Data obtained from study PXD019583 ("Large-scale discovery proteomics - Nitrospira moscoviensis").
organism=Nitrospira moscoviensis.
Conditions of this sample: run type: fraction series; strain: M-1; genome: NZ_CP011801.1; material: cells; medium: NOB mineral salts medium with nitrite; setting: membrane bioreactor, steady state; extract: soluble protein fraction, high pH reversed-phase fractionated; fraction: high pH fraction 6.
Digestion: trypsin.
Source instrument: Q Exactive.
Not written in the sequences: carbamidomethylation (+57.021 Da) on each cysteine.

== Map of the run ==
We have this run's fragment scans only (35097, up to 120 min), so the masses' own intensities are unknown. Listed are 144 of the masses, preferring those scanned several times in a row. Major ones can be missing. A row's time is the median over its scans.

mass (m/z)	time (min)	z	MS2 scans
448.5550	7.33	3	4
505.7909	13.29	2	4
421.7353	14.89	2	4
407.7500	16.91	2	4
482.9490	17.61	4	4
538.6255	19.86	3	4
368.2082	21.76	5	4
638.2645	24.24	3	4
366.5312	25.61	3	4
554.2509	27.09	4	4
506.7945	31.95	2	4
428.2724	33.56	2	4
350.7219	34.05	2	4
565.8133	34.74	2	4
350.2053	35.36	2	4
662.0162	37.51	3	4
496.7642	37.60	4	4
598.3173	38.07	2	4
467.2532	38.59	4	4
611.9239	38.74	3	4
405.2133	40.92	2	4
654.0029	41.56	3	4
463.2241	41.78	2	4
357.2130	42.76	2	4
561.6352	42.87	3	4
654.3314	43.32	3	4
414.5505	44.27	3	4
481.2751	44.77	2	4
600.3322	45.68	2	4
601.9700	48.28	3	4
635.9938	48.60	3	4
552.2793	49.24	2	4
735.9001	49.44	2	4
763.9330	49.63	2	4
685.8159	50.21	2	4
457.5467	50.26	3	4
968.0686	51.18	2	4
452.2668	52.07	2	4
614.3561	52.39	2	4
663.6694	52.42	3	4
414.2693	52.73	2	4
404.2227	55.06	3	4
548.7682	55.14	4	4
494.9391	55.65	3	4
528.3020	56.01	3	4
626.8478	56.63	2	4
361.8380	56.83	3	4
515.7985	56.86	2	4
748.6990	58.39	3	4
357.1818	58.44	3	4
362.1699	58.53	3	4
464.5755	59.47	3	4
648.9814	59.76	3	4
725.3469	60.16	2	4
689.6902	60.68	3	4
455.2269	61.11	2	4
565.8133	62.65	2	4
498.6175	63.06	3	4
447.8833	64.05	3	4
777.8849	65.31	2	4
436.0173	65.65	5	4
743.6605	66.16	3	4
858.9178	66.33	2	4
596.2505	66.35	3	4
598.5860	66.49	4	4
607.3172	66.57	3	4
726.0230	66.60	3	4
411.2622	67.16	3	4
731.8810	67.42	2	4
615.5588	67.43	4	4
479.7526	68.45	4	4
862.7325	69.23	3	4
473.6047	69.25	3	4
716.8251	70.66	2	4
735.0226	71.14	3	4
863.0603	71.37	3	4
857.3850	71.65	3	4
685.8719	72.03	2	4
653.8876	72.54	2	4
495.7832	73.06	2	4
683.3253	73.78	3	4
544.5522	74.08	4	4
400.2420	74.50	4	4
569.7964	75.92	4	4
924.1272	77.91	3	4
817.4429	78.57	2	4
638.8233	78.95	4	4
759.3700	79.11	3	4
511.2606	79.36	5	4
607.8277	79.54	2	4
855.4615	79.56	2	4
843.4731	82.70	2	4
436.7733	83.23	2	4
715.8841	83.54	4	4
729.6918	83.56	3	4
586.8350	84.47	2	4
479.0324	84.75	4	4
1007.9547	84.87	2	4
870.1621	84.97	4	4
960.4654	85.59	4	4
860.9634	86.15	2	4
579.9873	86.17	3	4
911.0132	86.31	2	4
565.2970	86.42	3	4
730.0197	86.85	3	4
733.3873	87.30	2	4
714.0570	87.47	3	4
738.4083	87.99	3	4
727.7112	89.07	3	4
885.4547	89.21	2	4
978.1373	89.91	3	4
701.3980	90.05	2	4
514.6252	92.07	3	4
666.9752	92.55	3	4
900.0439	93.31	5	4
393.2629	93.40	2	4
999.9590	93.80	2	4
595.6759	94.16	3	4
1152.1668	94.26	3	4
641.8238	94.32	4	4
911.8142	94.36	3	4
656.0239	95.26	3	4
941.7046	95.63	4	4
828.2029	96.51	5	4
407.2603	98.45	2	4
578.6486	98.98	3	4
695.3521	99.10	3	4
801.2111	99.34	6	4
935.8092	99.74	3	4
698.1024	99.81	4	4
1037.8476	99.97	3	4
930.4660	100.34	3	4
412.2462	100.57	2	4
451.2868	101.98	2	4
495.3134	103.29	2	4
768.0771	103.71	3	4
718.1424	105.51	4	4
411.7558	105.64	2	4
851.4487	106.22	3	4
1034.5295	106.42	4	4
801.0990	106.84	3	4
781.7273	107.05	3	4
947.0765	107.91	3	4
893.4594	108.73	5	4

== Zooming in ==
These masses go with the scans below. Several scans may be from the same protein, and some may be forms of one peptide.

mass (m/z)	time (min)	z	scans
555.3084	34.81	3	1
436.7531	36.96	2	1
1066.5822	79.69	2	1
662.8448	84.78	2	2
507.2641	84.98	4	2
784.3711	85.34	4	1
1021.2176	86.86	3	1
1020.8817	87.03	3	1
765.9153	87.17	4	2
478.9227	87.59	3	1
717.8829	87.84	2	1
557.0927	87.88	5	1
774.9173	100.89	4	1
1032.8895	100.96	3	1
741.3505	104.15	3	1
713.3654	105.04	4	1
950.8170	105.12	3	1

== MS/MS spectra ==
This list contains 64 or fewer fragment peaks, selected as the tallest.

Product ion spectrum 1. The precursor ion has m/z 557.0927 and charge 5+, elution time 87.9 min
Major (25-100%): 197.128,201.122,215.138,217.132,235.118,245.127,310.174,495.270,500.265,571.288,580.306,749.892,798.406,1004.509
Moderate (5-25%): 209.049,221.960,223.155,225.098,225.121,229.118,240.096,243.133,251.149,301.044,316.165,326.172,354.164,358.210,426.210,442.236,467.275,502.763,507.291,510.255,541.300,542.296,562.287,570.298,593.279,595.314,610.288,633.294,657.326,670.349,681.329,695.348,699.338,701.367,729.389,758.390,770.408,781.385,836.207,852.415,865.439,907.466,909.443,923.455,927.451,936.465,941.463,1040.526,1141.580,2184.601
Leading candidate: ELEQVRDAVELPFLHPHLFAEYK via the M+1 peak
Match probability: 99%
Source protein: Proteasome-associated ATPase (arc, A0A0K2GG68)
Interpreted peaks:
- y8, 1004.509
- a2, 215.138
- y12^2, 749.892
- y2, 310.174
- internal PF, 245.127
- internal PF-28, 217.132
- internal PFLH, 495.270
- y12^3, 500.265
- internal HP, 235.118
- y9^2, 571.288
- internal VE-28, 201.122
- y5, 657.326
- b8-18, 923.455
- internal LPF, 358.210
- b2-18, 225.121
- y8^2, 502.763
- b7-18, 852.415
- y6, 770.408
- y11^2, 701.367
- internal LH, 251.149
- y7, 907.466
- y4, 510.255
- b3-18, 354.164
- b8, 941.463
- internal PHLFAE, 695.348
- y9, 1141.580
- internal VE, 229.118
- b2, 243.133
- internal LH-28, 223.155
- b9, 1040.526
- internal VRDA, 442.236
- y9-18^2, 562.287

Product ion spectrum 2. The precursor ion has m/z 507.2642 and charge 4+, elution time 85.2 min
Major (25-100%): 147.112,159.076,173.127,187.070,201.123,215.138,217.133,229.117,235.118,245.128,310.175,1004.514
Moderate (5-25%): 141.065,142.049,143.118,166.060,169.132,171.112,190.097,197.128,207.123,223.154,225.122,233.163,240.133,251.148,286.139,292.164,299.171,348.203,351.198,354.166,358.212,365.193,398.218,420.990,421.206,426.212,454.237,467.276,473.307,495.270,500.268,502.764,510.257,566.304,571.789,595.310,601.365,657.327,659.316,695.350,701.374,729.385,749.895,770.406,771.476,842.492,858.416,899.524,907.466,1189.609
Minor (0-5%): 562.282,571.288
Leading candidate: DAVELPFLHPHLFAEYK
Match probability: 99%
Source protein: Proteasome-associated ATPase (arc, A0A0K2GG68)
Interpreted peaks:
- a2, 159.076
- y8, 1004.514
- b2, 187.070
- y2, 310.175
- y1, 147.112
- internal PFLH, 495.270
- y12^2, 749.895
- internal LPF, 358.212
- y12^3, 500.268
- internal PHLFAE, 695.350
- y5, 657.327
- internal FLH, 398.218
- y6, 770.406
- y7, 907.466
- y4, 510.257
- y11^2, 701.374
- b3, 286.139
- y3-18, 421.206
- y7^2, 454.237
- internal PHLFA, 566.304
- internal PFLHPH, 729.385
- y9^2+i, 571.789
- y2-18, 292.164
- y8^2, 502.764
- internal LHP, 348.203
- y9^2, 571.288
- y9-18^2, 562.282

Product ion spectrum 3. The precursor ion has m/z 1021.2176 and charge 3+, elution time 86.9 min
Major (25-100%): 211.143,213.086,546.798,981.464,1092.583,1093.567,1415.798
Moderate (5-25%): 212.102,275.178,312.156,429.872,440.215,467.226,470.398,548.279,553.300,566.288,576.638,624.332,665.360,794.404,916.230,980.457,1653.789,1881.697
Leading candidate: TDLHVVEGELPDVQLPLIPGHQAVGTVAR via the M+1 peak
Match probability: 90%
Source protein: alcohol dehydrogenase (adh, A0A0K2GJZ1)
Interpreted peaks:
- y11, 1092.583
- b10, 1093.567
- y14, 1415.798
- internal LP, 211.143
- internal PD, 213.086
- y11^2, 546.798
- b9+i, 981.464
- b9, 980.457
- b4, 467.226
- b5, 566.288
- b6, 665.360
- internal PDVQ, 440.215
- b7, 794.404
- b3-18, 312.156
- internal PDVQL, 553.300
- b5-18, 548.279

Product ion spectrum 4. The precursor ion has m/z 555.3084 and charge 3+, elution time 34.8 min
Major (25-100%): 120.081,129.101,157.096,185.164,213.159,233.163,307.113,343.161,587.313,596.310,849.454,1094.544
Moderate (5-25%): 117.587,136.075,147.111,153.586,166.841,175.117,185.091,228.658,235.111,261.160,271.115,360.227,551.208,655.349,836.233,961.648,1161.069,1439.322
Leading candidate: VLFIPSGTPPHKQDK
Match probability: 99%
Source protein: Probable nicotinate-nucleotide adenylyltransferase (nadD, A0A0K2G904)
Interpreted peaks:
- b2, 213.159
- a2, 185.164
- F immonium, 120.081
- y7, 849.454
- y1-18, 129.101
- internal LF-28, 233.163
- y11^2, 596.310
- y10, 1094.544
- internal PSGT, 343.161
- internal PS-28, 157.096
- b3, 360.227
- internal PS, 185.091
- y5, 655.349
- internal LF, 261.160
- y1, 147.111

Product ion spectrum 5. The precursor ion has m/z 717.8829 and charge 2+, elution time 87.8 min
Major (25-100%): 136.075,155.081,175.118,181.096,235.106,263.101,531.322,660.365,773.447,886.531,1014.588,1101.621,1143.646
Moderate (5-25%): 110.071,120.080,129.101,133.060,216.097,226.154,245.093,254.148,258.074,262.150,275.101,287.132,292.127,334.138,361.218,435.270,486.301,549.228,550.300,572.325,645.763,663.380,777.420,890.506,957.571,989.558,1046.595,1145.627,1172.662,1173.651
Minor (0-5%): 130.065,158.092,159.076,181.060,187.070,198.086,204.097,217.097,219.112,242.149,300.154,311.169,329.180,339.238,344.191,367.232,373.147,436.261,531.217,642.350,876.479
Leading candidate: DFASGALIEGIVSR
Match probability: 99%
Source protein: Proteasome-associated ATPase (arc, A0A0K2GG68)
Interpreted peaks:
- a2, 235.106
- b2, 263.101
- y7, 773.447
- y5, 531.322
- y6, 660.365
- y11, 1101.621
- y8, 886.531
- y10, 1014.588
- y1, 175.118
- F immonium, 120.080
- b3, 334.138
- y12, 1172.662
- internal ASG, 216.097
- y9, 957.571
- y2, 262.150
- b6, 549.228
- y3, 361.218
- internal ASGA, 287.132
- b2-18, 245.093
- internal IEG, 300.154
- internal AS, 159.076
- b6-18, 531.217
- internal GAL, 242.149
- internal EG, 187.070
- internal SGAL, 329.180
- internal FA, 219.112
- internal ASG-18, 198.086
- internal ASG+i, 217.097
- y6-18, 642.350
- y1-17, 158.092
- y3-17, 344.191

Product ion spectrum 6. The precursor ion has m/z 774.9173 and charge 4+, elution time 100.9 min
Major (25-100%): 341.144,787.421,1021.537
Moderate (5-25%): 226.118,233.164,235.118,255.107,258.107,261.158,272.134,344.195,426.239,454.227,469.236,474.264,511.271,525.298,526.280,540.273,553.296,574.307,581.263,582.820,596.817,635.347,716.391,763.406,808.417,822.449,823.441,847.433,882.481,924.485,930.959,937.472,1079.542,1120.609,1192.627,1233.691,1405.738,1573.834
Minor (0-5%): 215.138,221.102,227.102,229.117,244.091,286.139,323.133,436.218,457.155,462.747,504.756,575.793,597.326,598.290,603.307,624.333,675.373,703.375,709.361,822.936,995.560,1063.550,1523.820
Leading candidate: DRPPDKLDAAILFAPAGDLVPHALEALDR
Match probability: 99%
Source protein: alcohol dehydrogenase (adh, A0A0K2GJZ1)
Interpreted peaks:
- y9, 1021.537
- internal PAGD, 341.144
- y7, 787.421
- internal PAGDL, 454.227
- b2, 272.134
- b2-17, 255.107
- y9^2, 511.271
- internal PAGDLV, 553.296
- internal LF-28, 233.164
- b5, 581.263
- b11^2, 596.817
- internal LF, 261.158
- b8, 937.472
- y10, 1120.609
- y6, 716.391
- internal PH, 235.118
- b10^2, 540.273
- b11, 1192.627
- b10, 1079.542
- y4, 474.264
- y8, 924.485
- b8^2, 469.236
- y11, 1233.691
- y16^2+i, 823.441
- internal DAA, 258.107
- internal PAG, 226.118
- y13, 1405.738
- y15, 1573.834
- b7, 822.449
- y16^2, 822.936
- b14, 1523.820
- b6, 709.361
- y8^2, 462.747
- internal AGD, 244.091
- b9^2, 504.756
- y5, 603.307
- internal LD, 229.117
- internal GDL, 286.139
- y13^2, 703.375

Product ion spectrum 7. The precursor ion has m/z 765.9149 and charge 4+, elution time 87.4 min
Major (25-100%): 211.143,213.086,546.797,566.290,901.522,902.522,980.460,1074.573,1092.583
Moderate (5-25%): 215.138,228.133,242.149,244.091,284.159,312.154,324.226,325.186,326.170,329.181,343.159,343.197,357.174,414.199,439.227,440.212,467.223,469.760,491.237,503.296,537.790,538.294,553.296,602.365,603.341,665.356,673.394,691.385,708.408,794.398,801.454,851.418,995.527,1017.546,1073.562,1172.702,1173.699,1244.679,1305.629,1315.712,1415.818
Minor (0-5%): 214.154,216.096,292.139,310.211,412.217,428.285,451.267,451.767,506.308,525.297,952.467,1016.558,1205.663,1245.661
Leading candidate: TDLHVVEGELPDVQLPLIPGHQAVGTVAR
Match probability: 99%
Source protein: alcohol dehydrogenase (adh, A0A0K2GJZ1)
Interpreted peaks:
- y11, 1092.583
- y11^2, 546.797
- internal LP, 211.143
- b9, 980.460
- internal PD, 213.086
- b5, 566.290
- y11-18, 1074.573
- internal PDVQ, 440.212
- b4, 467.223
- b3-18, 312.154
- internal LPL, 324.226
- y14^2, 708.408
- y8, 801.454
- y7, 673.394
- b6, 665.356
- b7, 794.398
- y14, 1415.818
- internal PDVQL, 553.296
- y12^2, 603.341
- internal VQ, 228.133
- y11-17^2, 538.294
- y6, 602.365
- y5, 503.296
- y9^2, 469.760
- b12, 1305.629
- b8, 851.418
- internal QL, 242.149
- internal DVQ, 343.159
- a4, 439.227
- internal AVGT, 329.181
- internal LPD, 326.170
- y10, 995.527
- y11-18^2, 537.790
- internal PGHQA, 491.237
- a9, 952.467
- internal QL-28, 214.154
- internal PGH, 292.139
- y12, 1205.663

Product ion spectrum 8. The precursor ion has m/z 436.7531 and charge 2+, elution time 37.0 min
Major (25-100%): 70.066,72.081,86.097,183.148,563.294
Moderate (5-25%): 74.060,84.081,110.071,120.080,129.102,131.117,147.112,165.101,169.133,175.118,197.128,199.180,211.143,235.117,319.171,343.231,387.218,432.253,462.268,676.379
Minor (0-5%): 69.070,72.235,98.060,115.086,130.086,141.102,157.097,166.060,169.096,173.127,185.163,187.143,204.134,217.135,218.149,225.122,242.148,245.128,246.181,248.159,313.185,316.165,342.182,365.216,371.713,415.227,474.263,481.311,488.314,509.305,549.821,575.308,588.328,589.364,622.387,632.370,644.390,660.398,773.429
Leading candidate: VPLMIGSR
Match probability: 99%
Source protein: Fructose-1,6-bisphosphatase class 1 (fbp, A0A0K2GFZ5)
Interpreted peaks:
- L/I immonium, 86.097
- P immonium, 70.066
- V immonium, 72.081
- y5, 563.294
- internal PL-28, 183.148
- internal PL, 211.143
- y6, 676.379
- b2, 197.128
- y4, 432.253
- y7^2, 387.218
- a2, 169.133
- y3, 319.171
- y1, 175.118
- y7, 773.429
- internal LM, 245.128
- internal PLM, 342.182
- internal LM-28, 217.135
- y4-17, 415.227

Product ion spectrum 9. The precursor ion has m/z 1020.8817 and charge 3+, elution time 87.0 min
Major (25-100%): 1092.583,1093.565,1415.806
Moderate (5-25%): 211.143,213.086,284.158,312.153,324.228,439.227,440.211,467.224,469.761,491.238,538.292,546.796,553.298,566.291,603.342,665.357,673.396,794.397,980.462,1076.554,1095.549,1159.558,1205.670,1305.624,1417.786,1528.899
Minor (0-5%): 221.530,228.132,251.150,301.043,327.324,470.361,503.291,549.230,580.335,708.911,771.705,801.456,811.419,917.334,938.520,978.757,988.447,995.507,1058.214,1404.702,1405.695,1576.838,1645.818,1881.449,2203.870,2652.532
Same neutral mass as scan 7, at another charge and at about the same time. Recurring here: that scan's y7, y8, y9^2, y11, y11^2, y12, y12^2 and y14.
Leading candidate: TDLHVVEGELPDVQLPLIPGHQAVGTVAR
Match probability: 99%
Source protein: alcohol dehydrogenase (adh, A0A0K2GJZ1)
Interpreted peaks:
- y11, 1092.583
- y14, 1415.806
- b5, 566.291
- b9, 980.462
- internal PDVQ, 440.211
- b4, 467.224
- internal PD, 213.086
- y11^2, 546.796
- internal LP, 211.143
- b3-18, 312.153
- b7, 794.397
- y12, 1205.670
- internal PDVQL, 553.298
- b6, 665.357
- b12, 1305.624
- a4, 439.227
- y12^2, 603.342
- internal LPL, 324.228
- y15, 1528.899
- y9^2, 469.761
- internal PGHQA, 491.238
- y11-17^2, 538.292
- y7, 673.396
- b15, 1645.818
- internal LH, 251.150
- internal VQ, 228.132
- b13+i, 1405.695
- y8, 801.456
- b13, 1404.702
- y5, 503.291
- y9, 938.520

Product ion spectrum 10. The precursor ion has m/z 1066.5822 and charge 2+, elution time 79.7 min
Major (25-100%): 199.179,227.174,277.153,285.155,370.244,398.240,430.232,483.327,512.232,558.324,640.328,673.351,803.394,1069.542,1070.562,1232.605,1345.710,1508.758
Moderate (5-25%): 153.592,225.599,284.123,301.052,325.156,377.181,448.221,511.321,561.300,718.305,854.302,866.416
Leading candidate: LLIGGGIYLYPGEIDKPEGK
Match probability: 90%
Source protein: Fructose-1,6-bisphosphatase class 1 (fbp, A0A0K2GFZ5)
Interpreted peaks:
- y10, 1069.542
- internal PGEIDK, 640.328
- b2, 227.174
- y5, 558.324
- y4, 430.232
- y13, 1508.758
- internal IGGG, 285.155
- internal PGEID, 512.232
- a2, 199.179
- y11, 1232.605
- y6, 673.351
- a6, 483.327
- y12, 1345.710
- internal IY, 277.153
- b6, 511.321
- internal PGE, 284.123

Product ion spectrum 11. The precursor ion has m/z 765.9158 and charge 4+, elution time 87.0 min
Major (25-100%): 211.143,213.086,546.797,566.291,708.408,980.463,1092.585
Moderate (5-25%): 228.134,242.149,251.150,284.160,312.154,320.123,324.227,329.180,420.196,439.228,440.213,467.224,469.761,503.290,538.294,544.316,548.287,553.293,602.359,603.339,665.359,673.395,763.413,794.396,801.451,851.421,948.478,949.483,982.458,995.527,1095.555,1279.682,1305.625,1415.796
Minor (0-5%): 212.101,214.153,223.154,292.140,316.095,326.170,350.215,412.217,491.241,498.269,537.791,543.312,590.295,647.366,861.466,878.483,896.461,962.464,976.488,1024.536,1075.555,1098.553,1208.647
The same precursor as scan 7 and at about the same time. Recurring here: scan 7's y8, y9^2, y10, y11, y11^2, y12^2, y14 and y14^2.
Leading candidate: TDLHVVEGELPDVQLPLIPGHQAVGTVAR
Match probability: 99%
Source protein: alcohol dehydrogenase (adh, A0A0K2GJZ1)
Interpreted peaks:
- y11, 1092.585
- y11^2, 546.797
- internal LP, 211.143
- b9, 980.463
- internal PD, 213.086
- b5, 566.291
- y14^2, 708.408
- internal PDVQ, 440.213
- y12^2, 603.339
- internal LPL, 324.227
- b4, 467.224
- b3-18, 312.154
- b7, 794.396
- y7, 673.395
- b6, 665.359
- y14, 1415.796
- internal PDVQL, 553.293
- y8, 801.451
- y9^2, 469.761
- y6, 602.359
- y5, 503.290
- b12, 1305.625
- b8, 851.421
- a5, 538.294
- internal AVGT, 329.180
- b24^2, 1279.682
- internal PGHQ, 420.196
- internal LH, 251.150
- a4, 439.228
- y10, 995.527
- b5-18, 548.287
- internal QL, 242.149
- internal VQ, 228.134
- internal QL-28, 214.153
- internal PGH, 292.140
- internal LHV, 350.215
- y11-18^2, 537.791
- internal LPD, 326.170
- y10^2, 498.269
- internal LH-28, 223.154
- b9-18, 962.464

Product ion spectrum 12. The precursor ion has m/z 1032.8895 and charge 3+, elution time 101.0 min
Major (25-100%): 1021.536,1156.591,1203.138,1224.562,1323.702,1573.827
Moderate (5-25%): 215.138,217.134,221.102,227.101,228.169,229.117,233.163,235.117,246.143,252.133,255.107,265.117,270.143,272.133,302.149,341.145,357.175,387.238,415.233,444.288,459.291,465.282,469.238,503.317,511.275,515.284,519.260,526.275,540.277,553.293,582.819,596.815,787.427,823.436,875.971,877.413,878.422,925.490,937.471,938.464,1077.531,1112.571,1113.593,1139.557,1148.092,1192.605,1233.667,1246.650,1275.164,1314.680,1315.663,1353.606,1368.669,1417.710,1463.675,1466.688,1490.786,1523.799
Same neutral mass as scan 6, in a different charge state and at about the same time. The peaks in common include scan 6's b10^2, b11, b11^2, b14, y7, y9, y9^2 and y15.
Leading candidate: DRPPDKLDAAILFAPAGDLVPHALEALDR
Match probability: 90%
Source protein: alcohol dehydrogenase (adh, A0A0K2GJZ1)
Interpreted peaks:
- y9, 1021.536
- y15, 1573.827
- y7, 787.427
- internal PAGD, 341.145
- b14, 1523.799
- b2-17, 255.107
- b2, 272.133
- y9^2, 511.275
- b8, 937.471
- b11^2, 596.815
- b11, 1192.605
- internal PAGDLV, 553.293
- b10^2, 540.277
- internal AGDL, 357.175
- b8^2, 469.238

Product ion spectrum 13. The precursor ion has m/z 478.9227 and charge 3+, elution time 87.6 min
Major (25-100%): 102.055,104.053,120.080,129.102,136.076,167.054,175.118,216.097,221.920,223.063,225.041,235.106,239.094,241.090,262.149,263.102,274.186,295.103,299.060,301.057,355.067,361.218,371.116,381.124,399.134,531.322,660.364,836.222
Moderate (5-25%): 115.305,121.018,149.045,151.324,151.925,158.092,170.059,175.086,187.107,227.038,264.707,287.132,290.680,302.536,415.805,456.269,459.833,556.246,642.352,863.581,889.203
The same neutral mass as scan 5, at another charge and at about the same time. The peaks in common include scan 5's b2, y1, y2, y3, y5 and y6.
Leading candidate: DFASGALIEGIVSR
Match probability: 90%
Source protein: Proteasome-associated ATPase (arc, A0A0K2GG68)
Interpreted peaks:
- y5, 531.322
- a2, 235.106
- y6, 660.364
- y1, 175.118
- F immonium, 120.080
- y3, 361.218
- E immonium, 102.055
- internal ASG, 216.097
- b2, 263.102
- y2, 262.149
- y1-17, 158.092
- y6-18, 642.352
- internal ASGA, 287.132

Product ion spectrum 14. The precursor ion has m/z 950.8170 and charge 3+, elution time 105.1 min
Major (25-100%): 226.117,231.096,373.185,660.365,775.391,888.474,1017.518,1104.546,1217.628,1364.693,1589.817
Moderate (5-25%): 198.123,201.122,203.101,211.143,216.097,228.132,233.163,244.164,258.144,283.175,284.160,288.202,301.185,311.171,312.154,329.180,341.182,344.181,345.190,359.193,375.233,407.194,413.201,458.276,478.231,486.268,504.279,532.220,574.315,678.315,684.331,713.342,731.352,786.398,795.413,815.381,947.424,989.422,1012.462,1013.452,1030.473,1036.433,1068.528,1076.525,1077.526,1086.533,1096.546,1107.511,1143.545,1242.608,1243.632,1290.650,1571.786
Leading candidate: GTGISSDIESTIVPQFLSEIDGVESLR via the M+1 peak
Match probability: 99%
Source protein: Proteasome-associated ATPase (arc, A0A0K2GG68)
Interpreted peaks:
- internal PQ, 226.117
- y6, 660.365
- y10, 1104.546
- internal PQF, 373.185
- y7, 775.391
- y8, 888.474
- y11, 1217.628
- y12, 1364.693
- y14, 1589.817
- y9, 1017.518
- internal IS, 201.122
- y3, 375.233
- y4, 504.279
- b3, 216.097
- b13-18, 1242.608
- internal PQ-28, 198.123
- y4-18, 486.268
- y14^2, 795.413
- y10-18, 1086.533
- b11-18, 1030.473
- b12-18, 1143.545
- internal GIS, 258.144
- b8, 731.352
- b4, 329.180
- a4, 301.185
- b4-18, 311.171
- y14-18, 1571.786
- b10, 947.424
- y14-18^2, 786.398
- y2, 288.202
- b8-18, 713.342
- internal TGIS, 359.193

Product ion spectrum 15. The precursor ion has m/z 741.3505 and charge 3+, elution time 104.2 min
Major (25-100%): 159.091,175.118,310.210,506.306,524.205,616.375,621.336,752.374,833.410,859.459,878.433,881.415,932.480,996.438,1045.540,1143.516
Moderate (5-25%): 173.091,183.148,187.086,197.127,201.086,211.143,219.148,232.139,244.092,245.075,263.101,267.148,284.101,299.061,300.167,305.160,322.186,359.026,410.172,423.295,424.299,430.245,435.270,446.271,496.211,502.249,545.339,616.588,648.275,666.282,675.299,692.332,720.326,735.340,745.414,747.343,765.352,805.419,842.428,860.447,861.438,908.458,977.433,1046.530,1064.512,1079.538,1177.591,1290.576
Leading candidate: AEEGHPVIVFFDEMDALFR
Match probability: 90%
Source protein: Proteasome-associated ATPase (arc, A0A0K2GG68)
Interpreted peaks:
- y8, 996.438
- b8, 833.410
- b9, 932.480
- y4, 506.306
- y1, 175.118
- y5, 621.336
- y7, 881.415
- y6, 752.374
- internal PVI, 310.210
- b5, 524.205
- y9, 1143.516
- b7, 720.326
- a5, 496.211
- b10, 1079.538
- y2, 322.186
- y3, 435.270
- y2-17, 305.160
- y10, 1290.576
- b2, 201.086
- a2, 173.091
- a8, 805.419
- internal FFD, 410.172
- a7, 692.332

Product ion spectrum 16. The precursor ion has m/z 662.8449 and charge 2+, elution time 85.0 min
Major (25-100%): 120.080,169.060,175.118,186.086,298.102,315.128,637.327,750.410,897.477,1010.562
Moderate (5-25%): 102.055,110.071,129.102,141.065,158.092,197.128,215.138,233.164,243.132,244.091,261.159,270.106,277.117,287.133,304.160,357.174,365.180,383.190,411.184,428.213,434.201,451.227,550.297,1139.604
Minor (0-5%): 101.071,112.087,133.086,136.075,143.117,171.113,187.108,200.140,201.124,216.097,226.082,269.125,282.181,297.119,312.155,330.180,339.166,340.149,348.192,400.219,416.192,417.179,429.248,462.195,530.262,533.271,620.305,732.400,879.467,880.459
Leading candidate: ANEIFLSVFER
Match probability: 99%
Source protein: Fructose-1,6-bisphosphatase class 1 (fbp, A0A0K2GFZ5)
Interpreted peaks:
- y7, 897.477
- b2, 186.086
- b3, 315.128
- y5, 637.327
- y6, 750.410
- y1, 175.118
- b3-17, 298.102
- b2-17, 169.060
- y8, 1010.562
- F immonium, 120.080
- internal NE, 244.091
- y9, 1139.604
- a2, 158.092
- y3-17, 434.201
- a3, 287.133
- y4, 550.297
- y3, 451.227
- internal EI-28, 215.138
- internal IF, 261.159
- E immonium, 102.055
- internal IF-28, 233.164
- internal NEI, 357.174
- b4-17, 411.184
- internal FE, 277.117
- b4, 428.213
- internal EI, 243.132
- y2, 304.160
- internal NE-18, 226.082
- internal FLS-18, 330.180
- b3-18, 297.119
- a4, 400.219
- internal NE-28, 216.097
- y7-18, 879.467
- y7-17, 880.459
- y5-17, 620.305
- R-17 immonium, 112.087
- internal FLS, 348.192
- internal NEI-18, 339.166
- y6-18, 732.400
- y4-17, 533.271
- internal LS, 201.124
- internal SV, 187.108

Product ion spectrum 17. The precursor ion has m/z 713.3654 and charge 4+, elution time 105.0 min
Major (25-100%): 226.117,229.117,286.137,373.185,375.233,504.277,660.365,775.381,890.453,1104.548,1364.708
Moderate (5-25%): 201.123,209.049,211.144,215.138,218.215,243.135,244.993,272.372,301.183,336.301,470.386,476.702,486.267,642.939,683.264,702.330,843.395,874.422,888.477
Leading candidate: GTGISSDIESTIVPQFLSEIDGVESLR via the M+1 peak
Match probability: 90%
Source protein: Proteasome-associated ATPase (arc, A0A0K2GG68)
Interpreted peaks:
- y6, 660.365
- internal PQ, 226.117
- y10, 1104.548
- y4, 504.277
- internal PQF, 373.185
- y3, 375.233
- internal DI, 229.117
- internal IDG, 286.137
- y12, 1364.708
- y4-18, 486.267
- internal IS, 201.123
- y8, 888.477
- internal TI, 215.138
- internal IE, 243.135

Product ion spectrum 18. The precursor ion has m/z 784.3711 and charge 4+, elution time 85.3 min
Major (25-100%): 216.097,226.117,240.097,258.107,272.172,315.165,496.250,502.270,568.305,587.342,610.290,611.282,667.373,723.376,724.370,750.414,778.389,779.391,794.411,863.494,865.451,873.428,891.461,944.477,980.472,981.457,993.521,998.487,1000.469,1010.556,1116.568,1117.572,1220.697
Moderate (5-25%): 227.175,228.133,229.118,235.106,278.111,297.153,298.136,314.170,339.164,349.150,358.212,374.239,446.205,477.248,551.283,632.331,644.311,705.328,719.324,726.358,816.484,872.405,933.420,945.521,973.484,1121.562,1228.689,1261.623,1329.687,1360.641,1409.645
Leading candidate: unassigned

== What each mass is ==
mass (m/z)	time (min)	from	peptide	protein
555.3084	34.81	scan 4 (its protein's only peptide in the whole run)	VLFIPSGTPPHKQDK	nadD (rests on one peptide)
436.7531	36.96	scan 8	VPLMIGSR	fbp
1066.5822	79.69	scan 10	LLIGGGIYLYPGEIDKPEGK	fbp
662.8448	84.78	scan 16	ANEIFLSVFER	fbp
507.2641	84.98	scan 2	DAVELPFLHPHLFAEYK	arc
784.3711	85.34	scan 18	unlabelled	-
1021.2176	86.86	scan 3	TDLHVVEGELPDVQLPLIPGHQAVGTVAR via the M+1 peak	adh
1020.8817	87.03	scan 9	TDLHVVEGELPDVQLPLIPGHQAVGTVAR	adh
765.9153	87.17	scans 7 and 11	TDLHVVEGELPDVQLPLIPGHQAVGTVAR	adh
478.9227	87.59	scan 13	DFASGALIEGIVSR	arc
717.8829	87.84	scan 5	DFASGALIEGIVSR	arc
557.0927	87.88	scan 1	ELEQVRDAVELPFLHPHLFAEYK via the M+1 peak	arc
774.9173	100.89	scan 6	DRPPDKLDAAILFAPAGDLVPHALEALDR	adh
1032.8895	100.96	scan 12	DRPPDKLDAAILFAPAGDLVPHALEALDR	adh
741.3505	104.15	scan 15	AEEGHPVIVFFDEMDALFR	arc
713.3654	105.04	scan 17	GTGISSDIESTIVPQFLSEIDGVESLR via the M+1 peak	arc
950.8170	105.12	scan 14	GTGISSDIESTIVPQFLSEIDGVESLR via the M+1 peak	arc

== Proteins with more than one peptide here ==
- Scans 1, 2, 5, 13, 14, 15 and 17: 5 peptides of Proteasome-associated ATPase (arc, A0A0K2GG68). These scans cover residues 246-268, 343-361, 364-390 and 495-508 of its 589 residues.
- Scans 3, 6, 7, 9, 11 and 12: 2 peptides of alcohol dehydrogenase (adh, A0A0K2GJZ1). These scans cover residues 41-69 and 217-245 of its 329 residues.
- Scans 8, 10 and 16: 3 peptides of Fructose-1,6-bisphosphatase class 1 (fbp, A0A0K2GFZ5). These scans cover residues 65-75, 245-264 and 304-311 of its 325 residues.